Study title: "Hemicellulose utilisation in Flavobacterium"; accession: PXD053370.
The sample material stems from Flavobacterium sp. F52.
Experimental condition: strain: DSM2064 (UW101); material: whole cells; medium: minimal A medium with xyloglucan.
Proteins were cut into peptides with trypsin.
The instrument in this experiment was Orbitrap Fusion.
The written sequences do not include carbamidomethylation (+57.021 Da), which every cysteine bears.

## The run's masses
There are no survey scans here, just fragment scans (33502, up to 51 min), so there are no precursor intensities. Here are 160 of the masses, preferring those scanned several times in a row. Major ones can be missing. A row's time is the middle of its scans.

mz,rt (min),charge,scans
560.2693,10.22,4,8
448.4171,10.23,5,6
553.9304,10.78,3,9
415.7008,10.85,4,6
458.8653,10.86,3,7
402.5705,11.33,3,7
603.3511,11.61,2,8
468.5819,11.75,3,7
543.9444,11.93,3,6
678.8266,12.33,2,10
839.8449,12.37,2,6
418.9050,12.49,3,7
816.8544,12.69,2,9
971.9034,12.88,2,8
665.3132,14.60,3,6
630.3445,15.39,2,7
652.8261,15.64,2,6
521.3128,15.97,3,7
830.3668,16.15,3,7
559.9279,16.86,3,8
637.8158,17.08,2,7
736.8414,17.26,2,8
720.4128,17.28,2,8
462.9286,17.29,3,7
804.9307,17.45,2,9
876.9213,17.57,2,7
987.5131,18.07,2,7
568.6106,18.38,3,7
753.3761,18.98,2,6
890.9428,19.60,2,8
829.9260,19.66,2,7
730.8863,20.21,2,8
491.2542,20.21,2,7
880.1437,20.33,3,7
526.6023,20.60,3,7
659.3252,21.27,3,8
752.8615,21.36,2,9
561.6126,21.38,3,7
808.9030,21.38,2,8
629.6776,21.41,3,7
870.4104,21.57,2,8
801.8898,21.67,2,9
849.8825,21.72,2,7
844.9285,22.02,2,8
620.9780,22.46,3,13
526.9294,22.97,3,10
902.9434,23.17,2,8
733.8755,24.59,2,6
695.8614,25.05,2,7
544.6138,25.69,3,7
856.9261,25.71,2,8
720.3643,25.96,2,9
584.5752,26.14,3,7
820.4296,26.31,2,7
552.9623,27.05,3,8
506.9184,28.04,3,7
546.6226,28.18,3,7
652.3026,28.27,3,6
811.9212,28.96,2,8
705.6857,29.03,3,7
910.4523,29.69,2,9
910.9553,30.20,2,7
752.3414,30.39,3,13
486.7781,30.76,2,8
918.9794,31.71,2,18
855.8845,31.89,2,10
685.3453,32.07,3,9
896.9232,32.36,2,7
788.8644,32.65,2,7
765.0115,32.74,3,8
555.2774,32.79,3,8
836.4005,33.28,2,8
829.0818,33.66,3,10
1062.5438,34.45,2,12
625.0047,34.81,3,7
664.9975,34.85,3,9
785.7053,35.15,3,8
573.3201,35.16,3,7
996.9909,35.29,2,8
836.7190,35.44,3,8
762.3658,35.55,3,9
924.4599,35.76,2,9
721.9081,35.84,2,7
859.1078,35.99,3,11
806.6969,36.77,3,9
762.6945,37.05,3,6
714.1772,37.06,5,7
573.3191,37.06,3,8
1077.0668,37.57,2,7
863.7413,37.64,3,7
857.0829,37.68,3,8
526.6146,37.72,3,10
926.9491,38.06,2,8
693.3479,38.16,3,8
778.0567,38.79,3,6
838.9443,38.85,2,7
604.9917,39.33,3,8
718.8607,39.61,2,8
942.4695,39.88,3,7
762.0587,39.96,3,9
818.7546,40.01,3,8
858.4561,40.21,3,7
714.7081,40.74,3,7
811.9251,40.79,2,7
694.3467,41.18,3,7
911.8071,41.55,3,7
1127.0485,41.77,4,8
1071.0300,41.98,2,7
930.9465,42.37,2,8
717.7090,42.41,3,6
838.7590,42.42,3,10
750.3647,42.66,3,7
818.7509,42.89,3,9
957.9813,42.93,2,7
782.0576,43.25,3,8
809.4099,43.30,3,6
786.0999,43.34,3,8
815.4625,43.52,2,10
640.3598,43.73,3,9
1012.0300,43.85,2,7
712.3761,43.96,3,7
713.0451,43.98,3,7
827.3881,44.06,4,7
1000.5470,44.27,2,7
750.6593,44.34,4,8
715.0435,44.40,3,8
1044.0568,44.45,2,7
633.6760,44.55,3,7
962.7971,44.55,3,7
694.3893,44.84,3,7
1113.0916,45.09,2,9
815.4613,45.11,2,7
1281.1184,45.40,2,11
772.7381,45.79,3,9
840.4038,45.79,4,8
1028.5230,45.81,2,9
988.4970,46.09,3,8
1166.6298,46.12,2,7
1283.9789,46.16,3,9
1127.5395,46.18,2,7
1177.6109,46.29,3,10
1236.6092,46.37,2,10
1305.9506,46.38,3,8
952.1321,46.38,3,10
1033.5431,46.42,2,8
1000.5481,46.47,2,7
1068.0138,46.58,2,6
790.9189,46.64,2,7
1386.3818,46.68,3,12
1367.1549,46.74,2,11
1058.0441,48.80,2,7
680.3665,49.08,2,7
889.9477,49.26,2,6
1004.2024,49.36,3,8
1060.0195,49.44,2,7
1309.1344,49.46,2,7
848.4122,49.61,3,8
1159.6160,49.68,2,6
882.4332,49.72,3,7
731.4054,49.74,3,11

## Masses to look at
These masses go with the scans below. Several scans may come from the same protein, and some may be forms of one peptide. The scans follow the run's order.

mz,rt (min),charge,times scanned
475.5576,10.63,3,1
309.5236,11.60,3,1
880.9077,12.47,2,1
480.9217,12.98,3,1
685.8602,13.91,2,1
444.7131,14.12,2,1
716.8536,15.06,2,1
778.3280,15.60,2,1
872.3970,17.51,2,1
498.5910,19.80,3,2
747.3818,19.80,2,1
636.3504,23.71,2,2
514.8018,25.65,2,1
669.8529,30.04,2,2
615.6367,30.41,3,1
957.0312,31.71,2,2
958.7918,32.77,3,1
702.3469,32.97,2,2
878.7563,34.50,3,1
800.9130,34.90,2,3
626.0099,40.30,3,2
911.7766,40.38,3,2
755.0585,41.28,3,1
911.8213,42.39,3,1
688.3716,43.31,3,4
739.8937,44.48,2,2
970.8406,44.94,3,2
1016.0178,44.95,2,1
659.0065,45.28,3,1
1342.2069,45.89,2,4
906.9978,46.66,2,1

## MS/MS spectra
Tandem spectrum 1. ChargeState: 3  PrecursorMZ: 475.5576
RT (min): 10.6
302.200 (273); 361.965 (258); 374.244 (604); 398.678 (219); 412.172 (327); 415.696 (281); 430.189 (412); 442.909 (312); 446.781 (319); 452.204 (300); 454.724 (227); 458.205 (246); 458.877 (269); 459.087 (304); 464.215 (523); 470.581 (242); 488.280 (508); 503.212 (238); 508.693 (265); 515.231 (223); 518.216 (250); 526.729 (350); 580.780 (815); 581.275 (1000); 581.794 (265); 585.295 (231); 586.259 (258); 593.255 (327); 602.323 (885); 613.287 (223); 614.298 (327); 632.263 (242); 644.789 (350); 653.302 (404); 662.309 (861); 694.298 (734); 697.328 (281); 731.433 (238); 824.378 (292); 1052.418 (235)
Candidate: TYKGEDENNINK
Chance of being right: 99%
Other possibilities: -
Source protein: DUF490 domain containing protein (NU08_0525, A0A444W5Y8, Flavobacterium anhuiense)
Peak annotations: 374.244 -> y3, 412.172 -> b7²⁺, 430.189 -> KGED internal, 488.280 -> y4, 580.780 -> y10²⁺, 585.295 -> y5-NH3, 602.323 -> y5, 653.302 -> y11-H2O²⁺, 662.309 -> y11²⁺, 694.298 -> b6

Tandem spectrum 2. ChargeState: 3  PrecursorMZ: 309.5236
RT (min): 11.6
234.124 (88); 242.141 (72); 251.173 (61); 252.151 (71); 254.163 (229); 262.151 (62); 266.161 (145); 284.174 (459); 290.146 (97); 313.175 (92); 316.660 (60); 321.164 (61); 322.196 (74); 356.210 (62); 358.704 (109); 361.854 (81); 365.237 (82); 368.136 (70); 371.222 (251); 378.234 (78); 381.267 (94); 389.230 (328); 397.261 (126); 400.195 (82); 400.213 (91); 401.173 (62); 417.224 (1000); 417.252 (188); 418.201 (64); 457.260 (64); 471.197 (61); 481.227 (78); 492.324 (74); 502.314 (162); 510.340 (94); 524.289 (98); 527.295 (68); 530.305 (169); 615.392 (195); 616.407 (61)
Candidate: RPYIIHK
Chance of being right: 95%
Other possibilities: -
Source protein: CinA-like protein (SAMN02927916_3012, A0ABY0LYP2, Flavobacterium anhuiense)
Peak annotations: 254.163 -> b2, 266.161 -> y2-H2O, 284.174 -> y2, 322.196 -> b5²⁺, 389.230 -> a3, 397.261 -> y3, 400.195 -> b3-NH3, 417.224 -> b3, 502.314 -> a4, 510.340 -> y4, 527.295 -> YIIH internal, 530.305 -> b4

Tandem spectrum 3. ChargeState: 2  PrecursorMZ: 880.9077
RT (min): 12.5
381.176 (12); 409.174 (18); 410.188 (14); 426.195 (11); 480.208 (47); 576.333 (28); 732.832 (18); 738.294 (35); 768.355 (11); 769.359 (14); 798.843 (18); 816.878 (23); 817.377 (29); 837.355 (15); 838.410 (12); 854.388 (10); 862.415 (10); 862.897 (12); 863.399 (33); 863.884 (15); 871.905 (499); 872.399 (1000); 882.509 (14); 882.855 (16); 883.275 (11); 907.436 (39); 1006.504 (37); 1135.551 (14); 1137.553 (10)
Candidate: QPAEAEEVSEDKTAEK
Chance of being right: 99%
Other possibilities: -
Peak annotations: 409.174 -> b4-NH3, 426.195 -> b4, 480.208 -> b5-NH3, 576.333 -> y5, 732.832 -> y13²⁺, 738.294 -> b7-NH3, 768.355 -> y14²⁺, 798.843 -> b15-H2O²⁺, 816.878 -> y15²⁺, 817.377 -> y15²⁺ M+1, 837.355 -> b8-NH3, 854.388 -> b8, 871.905 -> parent-H2O²⁺, 872.399 -> parent-NH3²⁺, 907.436 -> y8, 1006.504 -> y9, 1135.551 -> y10

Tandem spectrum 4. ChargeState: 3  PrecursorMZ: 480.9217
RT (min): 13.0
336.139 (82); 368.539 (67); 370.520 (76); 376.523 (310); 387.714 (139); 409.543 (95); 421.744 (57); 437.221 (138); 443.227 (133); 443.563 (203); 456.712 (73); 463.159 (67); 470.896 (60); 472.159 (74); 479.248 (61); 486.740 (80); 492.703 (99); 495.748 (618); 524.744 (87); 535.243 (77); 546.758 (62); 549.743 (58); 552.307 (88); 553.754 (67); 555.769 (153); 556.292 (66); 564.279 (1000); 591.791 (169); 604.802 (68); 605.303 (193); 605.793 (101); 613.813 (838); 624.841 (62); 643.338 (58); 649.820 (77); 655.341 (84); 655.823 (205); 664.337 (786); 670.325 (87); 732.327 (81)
Candidate: ITVHTDNESIRR
Chance of being right: 99%
Other possibilities: -
Peak annotations: 376.523 -> y9³⁺, 387.714 -> y6²⁺, 409.543 -> y10³⁺, 443.227 -> y11³⁺, 443.563 -> y11³⁺ M+1, 486.740 -> y8-H2O²⁺, 495.748 -> y8²⁺, 552.307 -> b5, 555.769 -> b10²⁺, 564.279 -> y9²⁺, 604.802 -> y10-H2O²⁺, 605.303 -> y10-NH3²⁺, 613.813 -> y10²⁺, 655.341 -> y11-H2O²⁺, 655.823 -> y11-NH3²⁺, 664.337 -> y11²⁺

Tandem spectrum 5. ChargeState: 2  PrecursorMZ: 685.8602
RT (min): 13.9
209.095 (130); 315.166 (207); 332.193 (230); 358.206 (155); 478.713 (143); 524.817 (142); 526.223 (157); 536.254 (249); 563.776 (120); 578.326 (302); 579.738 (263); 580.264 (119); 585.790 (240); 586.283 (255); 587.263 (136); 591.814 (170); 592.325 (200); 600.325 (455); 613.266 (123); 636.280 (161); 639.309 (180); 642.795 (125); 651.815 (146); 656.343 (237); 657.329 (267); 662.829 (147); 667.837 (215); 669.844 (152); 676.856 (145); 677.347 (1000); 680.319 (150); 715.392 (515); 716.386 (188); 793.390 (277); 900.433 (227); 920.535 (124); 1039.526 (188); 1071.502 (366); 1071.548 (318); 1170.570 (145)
Candidate: GNKNEIHFVQGK
Chance of being right: 90%
Other possibilities: -
Peak annotations: 315.166 -> y3-NH3, 332.193 -> y3, 526.223 -> b5-NH3, 578.326 -> y5, 591.814 -> y10-NH3²⁺, 600.325 -> y10²⁺, 639.309 -> b6-NH3, 656.343 -> b6, 676.856 -> parent-H2O²⁺, 677.347 -> parent-NH3²⁺, 715.392 -> y6, 793.390 -> b7, 1039.526 -> b9, 1071.548 -> y9

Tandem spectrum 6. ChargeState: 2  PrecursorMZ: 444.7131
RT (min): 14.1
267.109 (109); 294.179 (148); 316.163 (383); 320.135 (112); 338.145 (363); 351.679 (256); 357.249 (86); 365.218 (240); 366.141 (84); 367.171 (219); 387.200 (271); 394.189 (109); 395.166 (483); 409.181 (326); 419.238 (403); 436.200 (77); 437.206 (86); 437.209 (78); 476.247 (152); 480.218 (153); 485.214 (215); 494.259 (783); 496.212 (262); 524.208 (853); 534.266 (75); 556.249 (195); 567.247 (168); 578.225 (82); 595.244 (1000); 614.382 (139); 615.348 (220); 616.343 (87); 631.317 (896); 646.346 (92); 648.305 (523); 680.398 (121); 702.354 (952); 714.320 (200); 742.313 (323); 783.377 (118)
Candidate: DAAHEAFK
Chance of being right: 99%
Other possibilities: -
Peak annotations: 267.109 -> HE internal, 294.179 -> y2, 316.163 -> y5²⁺, 320.135 -> AHE-H2O internal, 338.145 -> AHE internal, 351.679 -> y6²⁺, 365.218 -> y3, 367.171 -> a4, 387.200 -> y7²⁺, 395.166 -> b4, 409.181 -> AAHE internal, 436.200 -> parent-NH3²⁺, 476.247 -> y4-H2O, 485.214 -> HEAF internal, 494.259 -> y4, 496.212 -> a5, 524.208 -> b5, 567.247 -> a6, 595.244 -> b6, 631.317 -> y5, 702.354 -> y6, 714.320 -> a7, 742.313 -> b7

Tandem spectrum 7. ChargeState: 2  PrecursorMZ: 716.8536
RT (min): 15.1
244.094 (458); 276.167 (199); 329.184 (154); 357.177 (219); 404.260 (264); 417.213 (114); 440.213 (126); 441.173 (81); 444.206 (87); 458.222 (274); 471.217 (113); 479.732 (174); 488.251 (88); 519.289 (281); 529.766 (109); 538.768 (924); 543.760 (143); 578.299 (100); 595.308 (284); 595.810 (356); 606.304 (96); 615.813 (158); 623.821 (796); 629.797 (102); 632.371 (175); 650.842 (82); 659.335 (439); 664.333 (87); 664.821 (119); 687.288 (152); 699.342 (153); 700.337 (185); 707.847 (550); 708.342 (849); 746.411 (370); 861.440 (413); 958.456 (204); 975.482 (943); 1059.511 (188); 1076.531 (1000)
Candidate: DAGLTNDNIDKTR
Chance of being right: 99%
Other possibilities: -
Peak annotations: 244.094 -> b3, 276.167 -> y2, 357.177 -> b4, 404.260 -> y3, 440.213 -> b5-H2O, 444.206 -> LTND internal, 458.222 -> b5, 479.732 -> y8-NH3²⁺, 488.251 -> y8²⁺, 519.289 -> y4, 529.766 -> y9-H2O²⁺, 538.768 -> y9²⁺, 595.308 -> y10²⁺, 595.810 -> y10²⁺ M+1, 623.821 -> y11²⁺, 629.797 -> b12²⁺, 632.371 -> y5, 659.335 -> y12²⁺, 687.288 -> b7, 707.847 -> parent-H2O²⁺, 708.342 -> parent-NH3²⁺, 746.411 -> y6, 861.440 -> y7, 958.456 -> y8-NH3, 975.482 -> y8, 1059.511 -> y9-NH3, 1076.531 -> y9

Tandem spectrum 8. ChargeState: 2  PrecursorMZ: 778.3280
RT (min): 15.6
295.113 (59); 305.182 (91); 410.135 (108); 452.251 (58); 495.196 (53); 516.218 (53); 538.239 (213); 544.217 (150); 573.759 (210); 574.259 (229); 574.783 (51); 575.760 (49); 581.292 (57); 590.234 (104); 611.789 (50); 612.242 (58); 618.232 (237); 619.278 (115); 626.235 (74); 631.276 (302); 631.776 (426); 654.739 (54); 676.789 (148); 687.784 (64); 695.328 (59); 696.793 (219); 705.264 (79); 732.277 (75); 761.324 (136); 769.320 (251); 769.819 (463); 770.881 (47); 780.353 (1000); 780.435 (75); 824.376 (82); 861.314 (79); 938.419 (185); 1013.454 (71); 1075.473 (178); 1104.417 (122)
Candidate: YMDAHNENEFASK
Chance of being right: 99%
Other possibilities: -
Source protein: Leucine--tRNA ligase (leuS, A0ABY0M2Y6, Flavobacterium anhuiense)
Peak annotations: 295.113 -> b2, 305.182 -> y3, 410.135 -> b3, 452.251 -> y4, 495.196 -> HNEN internal, 538.239 -> y9²⁺, 573.759 -> y10²⁺, 574.259 -> y10²⁺ M+1, 581.292 -> y5, 590.234 -> a5, 618.232 -> b5, 626.235 -> b10²⁺, 631.276 -> y11²⁺, 631.776 -> y11²⁺ M+1, 687.784 -> y12-H2O²⁺, 695.328 -> y6, 696.793 -> y12²⁺, 705.264 -> b12²⁺, 732.277 -> b6, 769.320 -> parent-H2O²⁺, 769.819 -> parent-NH3²⁺, 824.376 -> y7, 861.314 -> b7, 938.419 -> y8, 1075.473 -> y9, 1104.417 -> b9

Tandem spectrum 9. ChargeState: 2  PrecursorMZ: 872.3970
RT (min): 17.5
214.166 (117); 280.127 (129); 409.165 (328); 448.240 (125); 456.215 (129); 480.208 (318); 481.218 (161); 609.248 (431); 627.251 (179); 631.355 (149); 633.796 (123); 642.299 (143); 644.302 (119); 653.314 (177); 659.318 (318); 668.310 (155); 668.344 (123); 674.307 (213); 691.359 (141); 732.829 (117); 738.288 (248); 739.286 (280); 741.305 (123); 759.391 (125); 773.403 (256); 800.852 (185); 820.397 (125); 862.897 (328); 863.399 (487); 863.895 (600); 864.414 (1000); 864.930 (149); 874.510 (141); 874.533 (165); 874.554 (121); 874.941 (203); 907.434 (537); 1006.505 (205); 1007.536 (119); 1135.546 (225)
Against scan 3, this peptide measures about 17.02 Da lighter. Shared peaks include scan 3's y8, y9, y10 and y13²⁺. Moved by the same mass: that scan's b4 to 409.165.
Candidate: [-17.0265]-QPAEAEEVSEDKTAEK
Chance of being right: 99%
Other possibilities: -
Peak annotations: 280.127 -> b3, 409.165 -> b4, 448.240 -> y4, 480.208 -> b5, 609.248 -> b6, 659.318 -> y12-H2O²⁺, 668.310 -> y12²⁺, 691.359 -> y6, 732.829 -> y13²⁺, 738.288 -> b7, 820.397 -> y7, 863.399 -> parent-H2O²⁺, 863.895 -> parent-NH3²⁺, 907.434 -> y8, 1006.505 -> y9, 1135.546 -> y10

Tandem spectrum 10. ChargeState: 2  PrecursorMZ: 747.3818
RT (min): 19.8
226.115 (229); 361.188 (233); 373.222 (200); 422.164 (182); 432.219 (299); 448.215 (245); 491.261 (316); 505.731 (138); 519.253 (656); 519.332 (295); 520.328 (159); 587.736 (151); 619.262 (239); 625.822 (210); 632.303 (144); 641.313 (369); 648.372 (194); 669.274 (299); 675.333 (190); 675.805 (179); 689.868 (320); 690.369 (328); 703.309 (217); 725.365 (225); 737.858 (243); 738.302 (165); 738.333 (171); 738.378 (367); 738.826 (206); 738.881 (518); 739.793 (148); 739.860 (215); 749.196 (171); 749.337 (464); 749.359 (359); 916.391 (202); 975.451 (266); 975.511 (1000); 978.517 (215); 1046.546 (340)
Candidate: DKGFAPTEEPFKK
Chance of being right: 99%
Other possibilities: -
Source protein: Leucine--tRNA ligase (leuS, A0ABY0M2Y6, Flavobacterium anhuiense)
Peak annotations: 226.115 -> b2-H2O, 373.222 -> PFK internal, 448.215 -> b4, 491.261 -> a5, 519.253 -> b5, 519.332 -> y4, 625.822 -> y11²⁺, 648.372 -> y5, 689.868 -> y12²⁺, 690.369 -> y12²⁺ M+1, 738.378 -> parent-H2O²⁺, 738.881 -> parent-H2O²⁺ M+1, 975.451 -> b9, 975.511 -> y8, 1046.546 -> y9

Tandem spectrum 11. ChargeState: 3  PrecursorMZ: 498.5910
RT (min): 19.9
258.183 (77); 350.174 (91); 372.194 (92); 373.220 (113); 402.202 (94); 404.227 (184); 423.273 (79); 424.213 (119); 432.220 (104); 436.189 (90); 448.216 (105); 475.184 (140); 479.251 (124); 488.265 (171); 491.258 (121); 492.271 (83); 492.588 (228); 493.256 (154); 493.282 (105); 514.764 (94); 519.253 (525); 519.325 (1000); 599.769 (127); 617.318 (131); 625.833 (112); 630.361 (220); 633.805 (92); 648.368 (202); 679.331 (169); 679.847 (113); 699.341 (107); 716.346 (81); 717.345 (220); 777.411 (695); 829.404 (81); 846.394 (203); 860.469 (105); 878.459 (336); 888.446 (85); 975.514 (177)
The same neutral mass as scan 10, at another charge and at about the same time. Recurring here: that scan's b4, b5, y4, y5 and y8.
Candidate: DKGFAPTEEPFKK
Chance of being right: 99%
Other possibilities: -
Source protein: Leucine--tRNA ligase (leuS, A0ABY0M2Y6, Flavobacterium anhuiense)
Peak annotations: 258.183 -> y2-NH3, 350.174 -> b7-H2O²⁺, 373.220 -> PFK internal, 404.227 -> KGFA internal, 448.216 -> b4, 479.251 -> y8-H2O²⁺, 488.265 -> y8²⁺, 491.258 -> a5, 492.588 -> parent-H2O³⁺, 514.764 -> y9-H2O²⁺, 519.253 -> b5, 519.325 -> y4, 630.361 -> y5-H2O, 648.368 -> y5, 699.341 -> b7-H2O, 717.345 -> b7, 777.411 -> y6, 846.394 -> b8, 878.459 -> y7, 975.514 -> y8

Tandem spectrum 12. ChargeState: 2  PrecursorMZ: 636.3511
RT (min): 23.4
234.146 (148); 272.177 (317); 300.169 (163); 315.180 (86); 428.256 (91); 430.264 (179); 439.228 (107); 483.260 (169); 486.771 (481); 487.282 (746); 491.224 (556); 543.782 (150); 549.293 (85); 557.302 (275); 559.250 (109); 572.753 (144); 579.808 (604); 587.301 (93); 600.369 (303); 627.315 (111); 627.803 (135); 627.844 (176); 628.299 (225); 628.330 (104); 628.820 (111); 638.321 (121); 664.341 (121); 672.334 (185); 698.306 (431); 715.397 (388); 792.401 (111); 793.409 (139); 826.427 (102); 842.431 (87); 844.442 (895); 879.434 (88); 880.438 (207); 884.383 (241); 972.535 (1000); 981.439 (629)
Candidate: LWKEDIGPVSK
Chance of being right: 99%
Other possibilities: -
Peak annotations: 234.146 -> y2, 272.177 -> a2, 300.169 -> b2, 315.180 -> WK internal, 430.264 -> y4, 486.771 -> y9²⁺, 487.282 -> y5, 557.302 -> b4, 559.250 -> WKED internal, 579.808 -> y10²⁺, 600.369 -> y6, 627.844 -> parent-NH3²⁺, 672.334 -> b5, 715.397 -> y7, 826.427 -> y8-H2O, 842.431 -> b7, 844.442 -> y8, 972.535 -> y9
Probably co-isolated: KYPWSGDYTR, 2+, precursor 636.80. Ions: 439.228 -> y3, 698.306 -> y6, 884.383 -> y7, 981.439 -> y8

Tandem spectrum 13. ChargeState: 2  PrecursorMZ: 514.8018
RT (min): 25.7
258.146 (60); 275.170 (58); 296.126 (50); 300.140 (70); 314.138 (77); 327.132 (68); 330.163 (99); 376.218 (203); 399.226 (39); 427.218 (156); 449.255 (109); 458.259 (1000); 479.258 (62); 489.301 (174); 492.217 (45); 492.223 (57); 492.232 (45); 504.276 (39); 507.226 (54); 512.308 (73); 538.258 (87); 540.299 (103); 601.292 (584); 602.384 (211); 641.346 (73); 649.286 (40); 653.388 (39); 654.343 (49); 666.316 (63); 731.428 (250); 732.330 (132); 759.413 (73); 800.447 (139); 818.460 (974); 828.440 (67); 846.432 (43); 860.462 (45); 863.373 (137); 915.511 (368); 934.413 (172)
Candidate: LPSELLTQK
Chance of being right: 99%
Other possibilities: -
Source protein: Phospholipid/glycerol acyltransferase (NU08_2993, A0A444VWX5, Flavobacterium anhuiense)
Peak annotations: 258.146 -> y2-NH3, 275.170 -> y2, 330.163 -> SEL internal, 376.218 -> y3, 427.218 -> b4, 449.255 -> y8-H2O²⁺, 458.259 -> y8²⁺, 489.301 -> y4, 512.308 -> a5, 540.299 -> b5, 602.384 -> y5, 641.346 -> PSELLT internal, 653.388 -> b6, 731.428 -> y6, 800.447 -> y7-H2O, 818.460 -> y7, 915.511 -> y8

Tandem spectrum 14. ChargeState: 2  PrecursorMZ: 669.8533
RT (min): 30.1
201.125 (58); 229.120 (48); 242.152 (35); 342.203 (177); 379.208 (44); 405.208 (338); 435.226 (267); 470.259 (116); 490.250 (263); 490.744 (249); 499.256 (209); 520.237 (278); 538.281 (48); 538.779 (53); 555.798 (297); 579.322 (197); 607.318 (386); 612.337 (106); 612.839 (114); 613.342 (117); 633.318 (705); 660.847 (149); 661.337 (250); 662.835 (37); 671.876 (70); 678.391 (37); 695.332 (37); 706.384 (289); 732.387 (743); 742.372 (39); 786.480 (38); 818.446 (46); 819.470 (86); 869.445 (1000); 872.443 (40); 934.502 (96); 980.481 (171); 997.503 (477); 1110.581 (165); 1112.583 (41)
Candidate: DIIQHVIDTER
Chance of being right: 99%
Other possibilities: -
Source protein: DinB superfamily protein (BB050_03718, A0AAC9D381, Flavobacterium anhuiense)
Peak annotations: 201.125 -> a2, 229.120 -> b2, 342.203 -> b3, 379.208 -> IQH internal, 405.208 -> y3, 435.226 -> y7²⁺, 470.259 -> b4, 490.250 -> y8-H2O²⁺, 490.744 -> y8-NH3²⁺, 499.256 -> y8²⁺, 520.237 -> y4, 555.798 -> y9²⁺, 579.322 -> a5, 607.318 -> b5, 612.337 -> y10²⁺, 612.839 -> y10²⁺ M+1, 613.342 -> y10²⁺ M+2, 633.318 -> y5, 660.847 -> parent-H2O²⁺, 661.337 -> parent-NH3²⁺, 678.391 -> a6, 706.384 -> b6, 732.387 -> y6, 819.470 -> b7, 869.445 -> y7, 934.502 -> b8, 980.481 -> y8-NH3, 997.503 -> y8, 1110.581 -> y9

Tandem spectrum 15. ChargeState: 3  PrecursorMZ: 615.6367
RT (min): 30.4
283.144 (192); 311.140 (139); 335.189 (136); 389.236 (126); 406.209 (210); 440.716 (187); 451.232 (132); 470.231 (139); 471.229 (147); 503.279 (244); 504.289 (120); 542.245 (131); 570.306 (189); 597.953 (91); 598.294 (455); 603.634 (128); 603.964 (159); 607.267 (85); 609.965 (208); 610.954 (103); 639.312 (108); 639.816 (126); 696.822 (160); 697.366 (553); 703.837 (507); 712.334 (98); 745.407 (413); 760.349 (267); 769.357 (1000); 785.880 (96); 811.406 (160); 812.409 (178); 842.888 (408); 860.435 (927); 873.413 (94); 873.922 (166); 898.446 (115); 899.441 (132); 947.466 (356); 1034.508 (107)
Candidate: VDVHFVNSSDELNIEK
Chance of being right: 99%
Other possibilities: -
Source protein: a variant or close relative of Leucine--tRNA ligase (leuS, A0ABY0M2Y6, Flavobacterium anhuiense)
Peak annotations: 389.236 -> y3, 406.209 -> b7²⁺, 440.716 -> b8-H2O²⁺, 451.232 -> b4, 503.279 -> y4, 542.245 -> b10-NH3²⁺, 570.306 -> a5, 598.294 -> b5, 609.965 -> parent-NH3³⁺, 697.366 -> b6, 745.407 -> y6, 811.406 -> b7, 860.435 -> y7, 873.413 -> y15²⁺, 873.922 -> y15²⁺ M+1, 898.446 -> b8, 947.466 -> y8, 1034.508 -> y9

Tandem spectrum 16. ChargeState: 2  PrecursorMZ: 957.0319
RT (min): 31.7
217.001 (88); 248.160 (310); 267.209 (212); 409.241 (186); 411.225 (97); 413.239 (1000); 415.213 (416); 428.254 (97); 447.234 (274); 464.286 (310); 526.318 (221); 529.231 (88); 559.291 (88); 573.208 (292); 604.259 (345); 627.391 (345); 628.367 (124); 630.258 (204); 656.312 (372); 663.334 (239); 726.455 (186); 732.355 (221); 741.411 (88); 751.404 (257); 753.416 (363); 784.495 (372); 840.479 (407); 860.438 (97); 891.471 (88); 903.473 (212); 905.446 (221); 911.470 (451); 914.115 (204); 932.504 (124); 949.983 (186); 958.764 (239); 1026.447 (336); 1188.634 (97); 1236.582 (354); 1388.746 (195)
Candidate: VDVVIVTGGLGPTKDDVTK
Chance of being right: 90%
Other possibilities: -
Source protein: CinA-like protein (SAMN02927916_3012, A0ABY0LYP2, Flavobacterium anhuiense)
Peak annotations: 248.160 -> y2, 413.239 -> b4, 526.318 -> b5, 840.479 -> b9, 903.473 -> y8

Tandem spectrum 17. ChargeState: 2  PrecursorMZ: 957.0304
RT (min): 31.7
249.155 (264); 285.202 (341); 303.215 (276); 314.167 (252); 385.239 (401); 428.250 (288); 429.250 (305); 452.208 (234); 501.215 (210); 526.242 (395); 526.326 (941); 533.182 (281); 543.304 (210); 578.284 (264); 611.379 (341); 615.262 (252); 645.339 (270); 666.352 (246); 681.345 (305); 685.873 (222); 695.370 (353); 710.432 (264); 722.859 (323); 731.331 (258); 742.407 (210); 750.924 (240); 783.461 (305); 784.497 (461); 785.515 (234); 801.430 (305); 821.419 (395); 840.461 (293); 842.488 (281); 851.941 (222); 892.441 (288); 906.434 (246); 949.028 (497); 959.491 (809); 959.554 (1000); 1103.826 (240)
Candidate: VDVVIVTGGLGPTKDDVTK
Chance of being right: 60%
Other possibilities: -
Source protein: CinA-like protein (SAMN02927916_3012, A0ABY0LYP2, Flavobacterium anhuiense), if the peptide is right
Peak annotations: 314.167 -> b3, 526.326 -> b5, 685.873 -> y14-NH3²⁺, 742.407 -> y15-NH3²⁺, 750.924 -> y15²⁺, 783.461 -> b8

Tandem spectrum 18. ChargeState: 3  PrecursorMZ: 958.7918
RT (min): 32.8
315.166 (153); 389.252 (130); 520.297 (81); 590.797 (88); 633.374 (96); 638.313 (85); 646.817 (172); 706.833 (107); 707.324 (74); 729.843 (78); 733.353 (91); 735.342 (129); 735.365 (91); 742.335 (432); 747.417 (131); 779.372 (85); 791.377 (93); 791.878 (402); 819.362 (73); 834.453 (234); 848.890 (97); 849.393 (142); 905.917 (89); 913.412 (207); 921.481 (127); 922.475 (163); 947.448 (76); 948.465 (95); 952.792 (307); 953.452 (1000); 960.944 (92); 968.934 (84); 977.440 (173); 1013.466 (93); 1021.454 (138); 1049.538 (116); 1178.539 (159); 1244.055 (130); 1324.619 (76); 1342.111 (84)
Candidate: LNSPESYKEYSNAVNEQSSNLMTIR
Chance of being right: 99%
Other possibilities: -
Peak annotations: 315.166 -> b3, 389.252 -> y3, 520.297 -> y4, 633.374 -> y5, 638.313 -> y11-NH3²⁺, 646.817 -> y11²⁺, 706.833 -> b12²⁺, 742.335 -> b13²⁺, 747.417 -> y6, 791.878 -> b14²⁺, 834.453 -> y7, 848.890 -> b15²⁺, 849.393 -> b15²⁺ M+1, 913.412 -> b16²⁺, 921.481 -> y8, 952.792 -> parent-H2O³⁺, 968.934 -> b17-NH3²⁺, 977.440 -> b17²⁺, 1049.538 -> y9, 1342.111 -> b24-NH3²⁺

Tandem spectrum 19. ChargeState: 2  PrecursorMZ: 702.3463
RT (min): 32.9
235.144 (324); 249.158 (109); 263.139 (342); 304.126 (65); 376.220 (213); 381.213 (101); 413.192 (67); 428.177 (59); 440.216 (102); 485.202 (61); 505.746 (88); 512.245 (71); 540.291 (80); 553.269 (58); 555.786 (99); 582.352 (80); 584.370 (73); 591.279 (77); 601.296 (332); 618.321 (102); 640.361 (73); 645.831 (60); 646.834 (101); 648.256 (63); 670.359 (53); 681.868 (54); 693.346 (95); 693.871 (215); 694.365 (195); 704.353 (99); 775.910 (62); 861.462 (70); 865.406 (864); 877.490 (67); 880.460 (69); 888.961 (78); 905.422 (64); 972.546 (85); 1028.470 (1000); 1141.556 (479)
Candidate: VYLYYTGYYAK
Chance of being right: 99%
Other possibilities: -
Peak annotations: 235.144 -> a2, 263.139 -> b2, 376.220 -> b3, 381.213 -> y3, 428.177 -> YYT internal, 440.216 -> YLY internal, 485.202 -> YYTG internal, 601.296 -> y5, 693.346 -> parent-H2O²⁺, 865.406 -> y7, 1028.470 -> y8, 1141.556 -> y9

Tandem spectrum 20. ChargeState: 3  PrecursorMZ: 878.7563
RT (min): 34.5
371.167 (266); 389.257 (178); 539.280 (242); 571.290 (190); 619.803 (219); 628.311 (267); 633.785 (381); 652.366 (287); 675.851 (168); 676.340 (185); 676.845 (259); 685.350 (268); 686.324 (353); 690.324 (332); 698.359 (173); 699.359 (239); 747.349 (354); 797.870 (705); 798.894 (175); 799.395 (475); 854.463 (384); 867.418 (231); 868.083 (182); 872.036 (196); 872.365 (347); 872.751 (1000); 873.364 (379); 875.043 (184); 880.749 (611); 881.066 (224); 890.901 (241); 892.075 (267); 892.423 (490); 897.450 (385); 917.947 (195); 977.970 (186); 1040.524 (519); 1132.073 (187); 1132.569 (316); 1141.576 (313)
Candidate: KFISPDNDYGELNTGETTISFASK
Chance of being right: 90%
Other possibilities: -
Peak annotations: 389.257 -> b3, 539.280 -> y5, 571.290 -> y11²⁺, 619.803 -> y12-NH3²⁺, 628.311 -> y12²⁺, 633.785 -> b11²⁺, 652.366 -> y6, 675.851 -> y13-H2O²⁺, 676.340 -> y13-NH3²⁺, 676.845 -> y13-NH3²⁺ M+1, 690.324 -> b12²⁺, 747.349 -> b13²⁺, 797.870 -> b14²⁺, 854.463 -> y8, 872.751 -> parent-H2O³⁺, 890.901 -> b16²⁺, 1040.524 -> y10, 1141.576 -> y11

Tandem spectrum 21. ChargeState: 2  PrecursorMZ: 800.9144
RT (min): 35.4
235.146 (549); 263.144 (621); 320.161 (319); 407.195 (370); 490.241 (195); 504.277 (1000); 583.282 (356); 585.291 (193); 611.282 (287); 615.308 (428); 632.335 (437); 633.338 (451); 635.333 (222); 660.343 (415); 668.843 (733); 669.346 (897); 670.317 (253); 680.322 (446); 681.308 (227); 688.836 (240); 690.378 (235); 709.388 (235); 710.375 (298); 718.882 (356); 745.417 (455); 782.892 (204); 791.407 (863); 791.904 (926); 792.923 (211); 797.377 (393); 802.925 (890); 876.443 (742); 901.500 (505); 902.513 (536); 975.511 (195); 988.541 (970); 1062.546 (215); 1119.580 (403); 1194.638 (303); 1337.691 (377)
Candidate: none found
A peptide near this m/z would explain some peaks: YVGSGFSVGLQGSVNK, 2+, precursor 799.91. Ions: 320.161 -> b3, 407.195 -> b4, 504.277 -> y5, 611.282 -> b6, 632.335 -> y6, 745.417 -> y7, 988.541 -> y10

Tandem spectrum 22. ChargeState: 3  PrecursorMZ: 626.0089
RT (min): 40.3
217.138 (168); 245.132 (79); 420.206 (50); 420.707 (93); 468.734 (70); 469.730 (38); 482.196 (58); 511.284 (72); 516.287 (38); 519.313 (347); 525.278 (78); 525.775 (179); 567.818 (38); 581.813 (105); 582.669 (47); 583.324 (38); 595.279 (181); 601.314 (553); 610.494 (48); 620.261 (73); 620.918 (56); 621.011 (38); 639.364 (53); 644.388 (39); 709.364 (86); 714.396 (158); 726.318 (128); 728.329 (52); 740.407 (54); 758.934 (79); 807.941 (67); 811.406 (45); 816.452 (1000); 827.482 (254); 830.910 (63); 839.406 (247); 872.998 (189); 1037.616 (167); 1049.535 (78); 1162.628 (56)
Candidate: MIDTQHLPIILPEVEK
Chance of being right: 99%
Other possibilities: -
Source protein: Leucine--tRNA ligase (leuS, A0ABY0M2Y6, Flavobacterium anhuiense)
Peak annotations: 217.138 -> a2, 245.132 -> b2, 420.206 -> b7²⁺, 468.734 -> b8²⁺, 482.196 -> DTQH internal, 519.313 -> y9²⁺, 525.278 -> b9²⁺, 581.813 -> b10²⁺, 601.314 -> y5, 644.388 -> y11²⁺, 714.396 -> y6, 726.318 -> b6, 758.934 -> y13²⁺, 807.941 -> y14-NH3²⁺, 811.406 -> a7, 816.452 -> y14²⁺, 827.482 -> y7, 839.406 -> b7, 872.998 -> y15²⁺, 1037.616 -> y9, 1049.535 -> b9, 1162.628 -> b10

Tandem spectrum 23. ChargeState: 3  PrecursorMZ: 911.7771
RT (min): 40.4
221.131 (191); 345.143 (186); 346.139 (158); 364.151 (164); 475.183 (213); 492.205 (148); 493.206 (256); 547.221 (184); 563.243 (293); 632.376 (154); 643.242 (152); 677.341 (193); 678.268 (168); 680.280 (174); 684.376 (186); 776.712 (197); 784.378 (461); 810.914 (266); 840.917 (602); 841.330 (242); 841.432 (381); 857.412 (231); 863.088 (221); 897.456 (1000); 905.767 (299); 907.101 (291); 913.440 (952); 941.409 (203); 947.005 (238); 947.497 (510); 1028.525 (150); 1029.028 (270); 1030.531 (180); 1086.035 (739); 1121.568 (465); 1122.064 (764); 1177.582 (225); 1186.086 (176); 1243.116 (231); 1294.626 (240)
Candidate: FTDQADYVILGTGYHYQEPQFLK
Chance of being right: 90%
Other possibilities: -
Peak annotations: 221.131 -> a2, 346.139 -> b3-H2O, 364.151 -> b3, 475.183 -> b4-NH3, 492.205 -> b4, 563.243 -> b5, 632.376 -> y5, 678.268 -> b6, 784.378 -> y13²⁺, 840.917 -> y14²⁺, 841.330 -> b7, 897.456 -> y15²⁺, 905.767 -> parent-H2O³⁺, 947.005 -> y16²⁺, 1028.525 -> y17²⁺, 1029.028 -> y17²⁺ M+1, 1086.035 -> y18²⁺, 1121.568 -> y19²⁺, 1122.064 -> y19²⁺ M+1, 1243.116 -> y21²⁺

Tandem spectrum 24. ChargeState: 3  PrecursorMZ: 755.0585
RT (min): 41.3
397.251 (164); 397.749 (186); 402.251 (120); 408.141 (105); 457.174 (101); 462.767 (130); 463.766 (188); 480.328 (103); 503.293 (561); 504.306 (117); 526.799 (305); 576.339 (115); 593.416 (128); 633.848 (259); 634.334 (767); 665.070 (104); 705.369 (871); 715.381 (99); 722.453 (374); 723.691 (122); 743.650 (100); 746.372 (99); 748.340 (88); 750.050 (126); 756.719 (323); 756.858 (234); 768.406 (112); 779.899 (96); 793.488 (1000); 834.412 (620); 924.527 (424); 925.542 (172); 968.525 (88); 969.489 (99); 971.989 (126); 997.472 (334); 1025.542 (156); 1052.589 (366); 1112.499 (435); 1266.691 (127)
Candidate: IRPIIEAMQVDYEAMTLNR
Chance of being right: 99%
Other possibilities: -
Peak annotations: 397.251 -> b7²⁺, 402.251 -> y3, 408.141 -> DYE internal, 462.767 -> b8²⁺, 480.328 -> b4, 503.293 -> y4, 526.799 -> b9²⁺, 576.339 -> b10²⁺, 593.416 -> b5, 633.848 -> b11²⁺, 634.334 -> y5, 705.369 -> y6, 715.381 -> b12²⁺, 722.453 -> b6, 779.899 -> b13²⁺, 793.488 -> b7, 834.412 -> y7, 924.527 -> b8, 997.472 -> y8, 1052.589 -> b9, 1112.499 -> y9, 1266.691 -> b11

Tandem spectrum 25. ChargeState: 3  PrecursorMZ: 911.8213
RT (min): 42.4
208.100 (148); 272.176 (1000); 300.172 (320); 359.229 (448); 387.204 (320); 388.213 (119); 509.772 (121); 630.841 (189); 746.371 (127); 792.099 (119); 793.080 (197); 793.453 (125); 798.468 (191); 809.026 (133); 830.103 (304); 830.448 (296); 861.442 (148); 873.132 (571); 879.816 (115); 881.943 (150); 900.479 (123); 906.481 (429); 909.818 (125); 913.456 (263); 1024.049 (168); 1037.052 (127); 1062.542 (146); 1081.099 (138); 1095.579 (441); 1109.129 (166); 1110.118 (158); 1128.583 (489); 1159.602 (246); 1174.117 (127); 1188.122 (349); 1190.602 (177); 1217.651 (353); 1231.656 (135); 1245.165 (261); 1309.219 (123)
Candidate: WISMGIEAANHAPIQKPFNLGVIQV
Chance of being right: 60%
Other possibilities: -
Peak annotations: 272.176 -> a2, 300.172 -> b2, 359.229 -> y3, 387.204 -> b3, 746.371 -> b14²⁺, 1174.117 -> y22²⁺, 1188.122 -> b22²⁺, 1217.651 -> y23²⁺

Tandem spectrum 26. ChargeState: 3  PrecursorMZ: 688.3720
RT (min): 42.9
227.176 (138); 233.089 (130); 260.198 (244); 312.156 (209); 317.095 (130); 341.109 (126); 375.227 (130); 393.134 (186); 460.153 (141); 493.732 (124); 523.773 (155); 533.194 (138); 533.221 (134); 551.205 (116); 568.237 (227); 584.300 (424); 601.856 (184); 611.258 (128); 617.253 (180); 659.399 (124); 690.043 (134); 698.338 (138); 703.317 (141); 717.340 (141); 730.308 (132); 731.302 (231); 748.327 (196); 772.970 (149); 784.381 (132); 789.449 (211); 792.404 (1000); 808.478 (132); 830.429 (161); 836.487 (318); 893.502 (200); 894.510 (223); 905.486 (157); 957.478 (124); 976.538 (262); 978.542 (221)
Candidate: unknown

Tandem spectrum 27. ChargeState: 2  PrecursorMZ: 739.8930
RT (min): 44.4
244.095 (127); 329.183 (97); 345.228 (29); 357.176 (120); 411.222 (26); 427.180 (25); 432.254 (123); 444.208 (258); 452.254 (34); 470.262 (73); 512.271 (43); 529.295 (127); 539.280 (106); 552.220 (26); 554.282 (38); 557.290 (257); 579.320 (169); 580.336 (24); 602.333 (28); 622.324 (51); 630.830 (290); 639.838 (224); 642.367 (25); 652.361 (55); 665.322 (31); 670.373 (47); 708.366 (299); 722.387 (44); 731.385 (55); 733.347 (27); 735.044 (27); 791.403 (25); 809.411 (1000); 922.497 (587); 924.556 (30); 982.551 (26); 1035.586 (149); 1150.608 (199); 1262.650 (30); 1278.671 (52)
Candidate: SIQDLLTEFSAVR
Chance of being right: 99%
Other possibilities: -
Source protein: DinB superfamily protein (BB050_03718, A0AAC9D381, Flavobacterium anhuiense)
Peak annotations: 244.095 -> QD internal, 329.183 -> b3, 345.228 -> y3, 357.176 -> IQD internal, 427.180 -> b4-NH3, 432.254 -> y4, 444.208 -> b4, 470.262 -> IQDL internal, 529.295 -> a5, 539.280 -> b5-H2O, 557.290 -> b5, 579.320 -> y5, 630.830 -> y11-H2O²⁺, 639.838 -> y11²⁺, 652.361 -> b6-H2O, 670.373 -> b6, 708.366 -> y6, 731.385 -> parent-NH3²⁺, 791.403 -> y7-H2O, 809.411 -> y7, 922.497 -> y8, 1035.586 -> y9, 1150.608 -> y10, 1278.671 -> y11

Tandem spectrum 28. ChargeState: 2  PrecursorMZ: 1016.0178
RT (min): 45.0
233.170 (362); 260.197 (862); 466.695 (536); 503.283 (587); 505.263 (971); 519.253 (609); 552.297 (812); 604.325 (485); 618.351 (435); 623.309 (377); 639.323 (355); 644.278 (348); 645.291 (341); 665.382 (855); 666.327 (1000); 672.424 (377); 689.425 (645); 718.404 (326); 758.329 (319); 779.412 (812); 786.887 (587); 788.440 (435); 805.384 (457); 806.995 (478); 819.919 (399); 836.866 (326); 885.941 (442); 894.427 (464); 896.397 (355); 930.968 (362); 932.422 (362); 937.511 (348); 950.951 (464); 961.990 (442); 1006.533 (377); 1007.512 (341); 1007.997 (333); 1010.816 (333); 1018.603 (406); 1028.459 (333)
Candidate: FINQYLDTEELLEYLK
Chance of being right: 90%
Other possibilities: -
Peak annotations: 260.197 -> y2, 519.253 -> INQY internal, 552.297 -> y4, 665.382 -> y5, 666.327 -> b5, 779.412 -> b6, 819.919 -> y13-H2O²⁺, 885.941 -> y14²⁺, 894.427 -> b7, 1007.512 -> parent-NH3²⁺

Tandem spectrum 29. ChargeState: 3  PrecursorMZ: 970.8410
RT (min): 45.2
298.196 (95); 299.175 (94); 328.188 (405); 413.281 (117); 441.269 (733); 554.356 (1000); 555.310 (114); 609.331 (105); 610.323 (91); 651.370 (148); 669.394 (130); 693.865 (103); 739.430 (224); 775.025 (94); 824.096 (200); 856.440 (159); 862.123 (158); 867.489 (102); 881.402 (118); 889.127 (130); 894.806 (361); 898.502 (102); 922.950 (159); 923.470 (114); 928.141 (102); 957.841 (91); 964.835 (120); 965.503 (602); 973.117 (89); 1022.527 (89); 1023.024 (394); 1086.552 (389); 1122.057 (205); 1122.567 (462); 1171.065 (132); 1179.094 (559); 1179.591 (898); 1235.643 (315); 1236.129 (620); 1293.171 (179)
Candidate: LDVLLNAQTVDALSALIHEDNAYNIGK
Chance of being right: 90%
Other possibilities: -
Source protein: Elongation factor 4 (lepA, A0A444W0P5, Flavobacterium anhuiense)
Peak annotations: 328.188 -> b3, 441.269 -> b4, 554.356 -> b5, 651.370 -> b6-NH3, 693.865 -> y12²⁺, 739.430 -> b7, 856.440 -> y16-NH3²⁺, 867.489 -> b8, 894.806 -> y25³⁺, 964.835 -> parent-H2O³⁺, 1022.527 -> y19²⁺, 1086.552 -> y20²⁺, 1122.057 -> y21²⁺, 1122.567 -> y21²⁺ M+1, 1179.094 -> y22²⁺, 1179.591 -> y22²⁺ M+1, 1235.643 -> y23²⁺

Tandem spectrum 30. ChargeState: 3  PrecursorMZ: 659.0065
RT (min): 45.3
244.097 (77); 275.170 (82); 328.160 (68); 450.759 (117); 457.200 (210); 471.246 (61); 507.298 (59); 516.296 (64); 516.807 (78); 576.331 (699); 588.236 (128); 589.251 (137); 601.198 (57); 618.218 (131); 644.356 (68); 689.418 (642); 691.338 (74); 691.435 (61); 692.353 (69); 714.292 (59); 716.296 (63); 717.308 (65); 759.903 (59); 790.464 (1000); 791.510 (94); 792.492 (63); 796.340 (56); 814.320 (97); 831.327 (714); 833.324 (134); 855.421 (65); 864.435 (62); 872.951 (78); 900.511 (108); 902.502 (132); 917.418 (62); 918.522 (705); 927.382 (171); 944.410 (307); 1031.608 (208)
Candidate: NVNEMQDILQTLSTLQK
Chance of being right: 99%
Other possibilities: -
Peak annotations: 275.170 -> y2, 328.160 -> b3, 450.759 -> y8-H2O²⁺, 457.200 -> b4, 507.298 -> y9-H2O²⁺, 576.331 -> y5, 588.236 -> b5, 689.418 -> y6, 716.296 -> b6, 759.903 -> y13²⁺, 790.464 -> y7, 831.327 -> b7, 900.511 -> y8-H2O, 918.522 -> y8, 927.382 -> b8-NH3, 944.410 -> b8, 1031.608 -> y9

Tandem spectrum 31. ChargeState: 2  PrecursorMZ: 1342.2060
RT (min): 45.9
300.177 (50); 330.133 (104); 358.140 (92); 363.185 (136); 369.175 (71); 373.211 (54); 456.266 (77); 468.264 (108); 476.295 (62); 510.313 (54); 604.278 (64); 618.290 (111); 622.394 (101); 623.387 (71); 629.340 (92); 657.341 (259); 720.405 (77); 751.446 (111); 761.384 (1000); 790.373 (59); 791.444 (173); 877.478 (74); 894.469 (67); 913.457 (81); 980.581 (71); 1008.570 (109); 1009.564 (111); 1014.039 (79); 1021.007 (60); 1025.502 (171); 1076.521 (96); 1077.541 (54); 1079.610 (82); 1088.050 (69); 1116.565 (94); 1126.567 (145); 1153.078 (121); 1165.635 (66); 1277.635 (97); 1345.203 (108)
Candidate: LTEAELPDGVTPSLAPLSTAVGEIFR
Chance of being right: 60%
Other possibilities: -
Peak annotations: 657.341 -> b6, 720.405 -> y6, 791.444 -> y7, 1014.039 -> y20²⁺, 1025.502 -> b10, 1126.567 -> b11

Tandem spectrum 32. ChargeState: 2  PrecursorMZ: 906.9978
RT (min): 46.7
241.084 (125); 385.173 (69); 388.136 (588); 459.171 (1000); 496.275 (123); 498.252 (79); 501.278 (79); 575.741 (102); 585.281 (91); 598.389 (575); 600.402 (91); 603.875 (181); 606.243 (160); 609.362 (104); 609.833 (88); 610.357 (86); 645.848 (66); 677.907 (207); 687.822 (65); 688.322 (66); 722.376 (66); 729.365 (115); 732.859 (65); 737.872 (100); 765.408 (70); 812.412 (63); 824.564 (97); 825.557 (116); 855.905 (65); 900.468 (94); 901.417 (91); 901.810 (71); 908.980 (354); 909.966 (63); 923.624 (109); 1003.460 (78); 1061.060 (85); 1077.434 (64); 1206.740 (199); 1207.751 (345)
Candidate: unidentified

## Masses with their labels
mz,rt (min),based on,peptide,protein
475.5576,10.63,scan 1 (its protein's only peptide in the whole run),TYKGEDENNINK,DUF490 domain containing protein (A0A444W5Y8) (rests on one peptide)
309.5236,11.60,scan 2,RPYIIHK,CinA-like protein (A0ABY0LYP2)
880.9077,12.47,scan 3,QPAEAEEVSEDKTAEK,-
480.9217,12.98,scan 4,ITVHTDNESIRR,-
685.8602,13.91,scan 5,GNKNEIHFVQGK,-
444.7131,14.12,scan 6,DAAHEAFK,-
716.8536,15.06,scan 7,DAGLTNDNIDKTR,-
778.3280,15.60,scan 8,YMDAHNENEFASK,leuS
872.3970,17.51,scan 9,[-17.0265]-QPAEAEEVSEDKTAEK,-
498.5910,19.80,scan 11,DKGFAPTEEPFKK,leuS
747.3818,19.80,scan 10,DKGFAPTEEPFKK,leuS
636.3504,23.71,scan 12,LWKEDIGPVSK,-
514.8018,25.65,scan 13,LPSELLTQK,Phospholipid/glycerol acyltransferase (A0A444VWX5)
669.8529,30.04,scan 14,DIIQHVIDTER,DinB superfamily protein (A0AAC9D381)
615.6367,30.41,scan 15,VDVHFVNSSDELNIEK,a variant or close relative of leuS
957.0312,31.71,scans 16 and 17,VDVVIVTGGLGPTKDDVTK,CinA-like protein (A0ABY0LYP2)
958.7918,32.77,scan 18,LNSPESYKEYSNAVNEQSSNLMTIR,-
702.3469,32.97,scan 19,VYLYYTGYYAK,-
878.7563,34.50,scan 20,KFISPDNDYGELNTGETTISFASK,-
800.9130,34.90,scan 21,unlabelled,-
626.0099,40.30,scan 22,MIDTQHLPIILPEVEK,leuS
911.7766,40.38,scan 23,FTDQADYVILGTGYHYQEPQFLK,-
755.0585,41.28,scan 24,IRPIIEAMQVDYEAMTLNR,-
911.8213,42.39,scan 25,WISMGIEAANHAPIQKPFNLGVIQV (uncertain),-
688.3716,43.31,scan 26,unlabelled,-
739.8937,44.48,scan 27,SIQDLLTEFSAVR,DinB superfamily protein (A0AAC9D381)
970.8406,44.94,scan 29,LDVLLNAQTVDALSALIHEDNAYNIGK,lepA
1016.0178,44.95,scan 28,FINQYLDTEELLEYLK,-
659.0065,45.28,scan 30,NVNEMQDILQTLSTLQK,-
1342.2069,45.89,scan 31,LTEAELPDGVTPSLAPLSTAVGEIFR (uncertain),-
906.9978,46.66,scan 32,unlabelled,-

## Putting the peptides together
- Scans 2 and 16: 2 peptides of CinA-like protein (SAMN02927916_3012, A0ABY0LYP2, Flavobacterium anhuiense). These scans cover residues 60-78 and 175-181 of its 417 residues. Scan 17 may belong here too.
- Scans 8, 10, 11, 15 and 22: 4 peptides of Leucine--tRNA ligase (leuS, A0ABY0M2Y6, Flavobacterium anhuiense) or of its close relatives.
- Scans 14 and 27: 2 peptides of DinB superfamily protein (BB050_03718, A0AAC9D381, Flavobacterium anhuiense). These scans cover residues 63-73 and 108-120 of its 171 residues.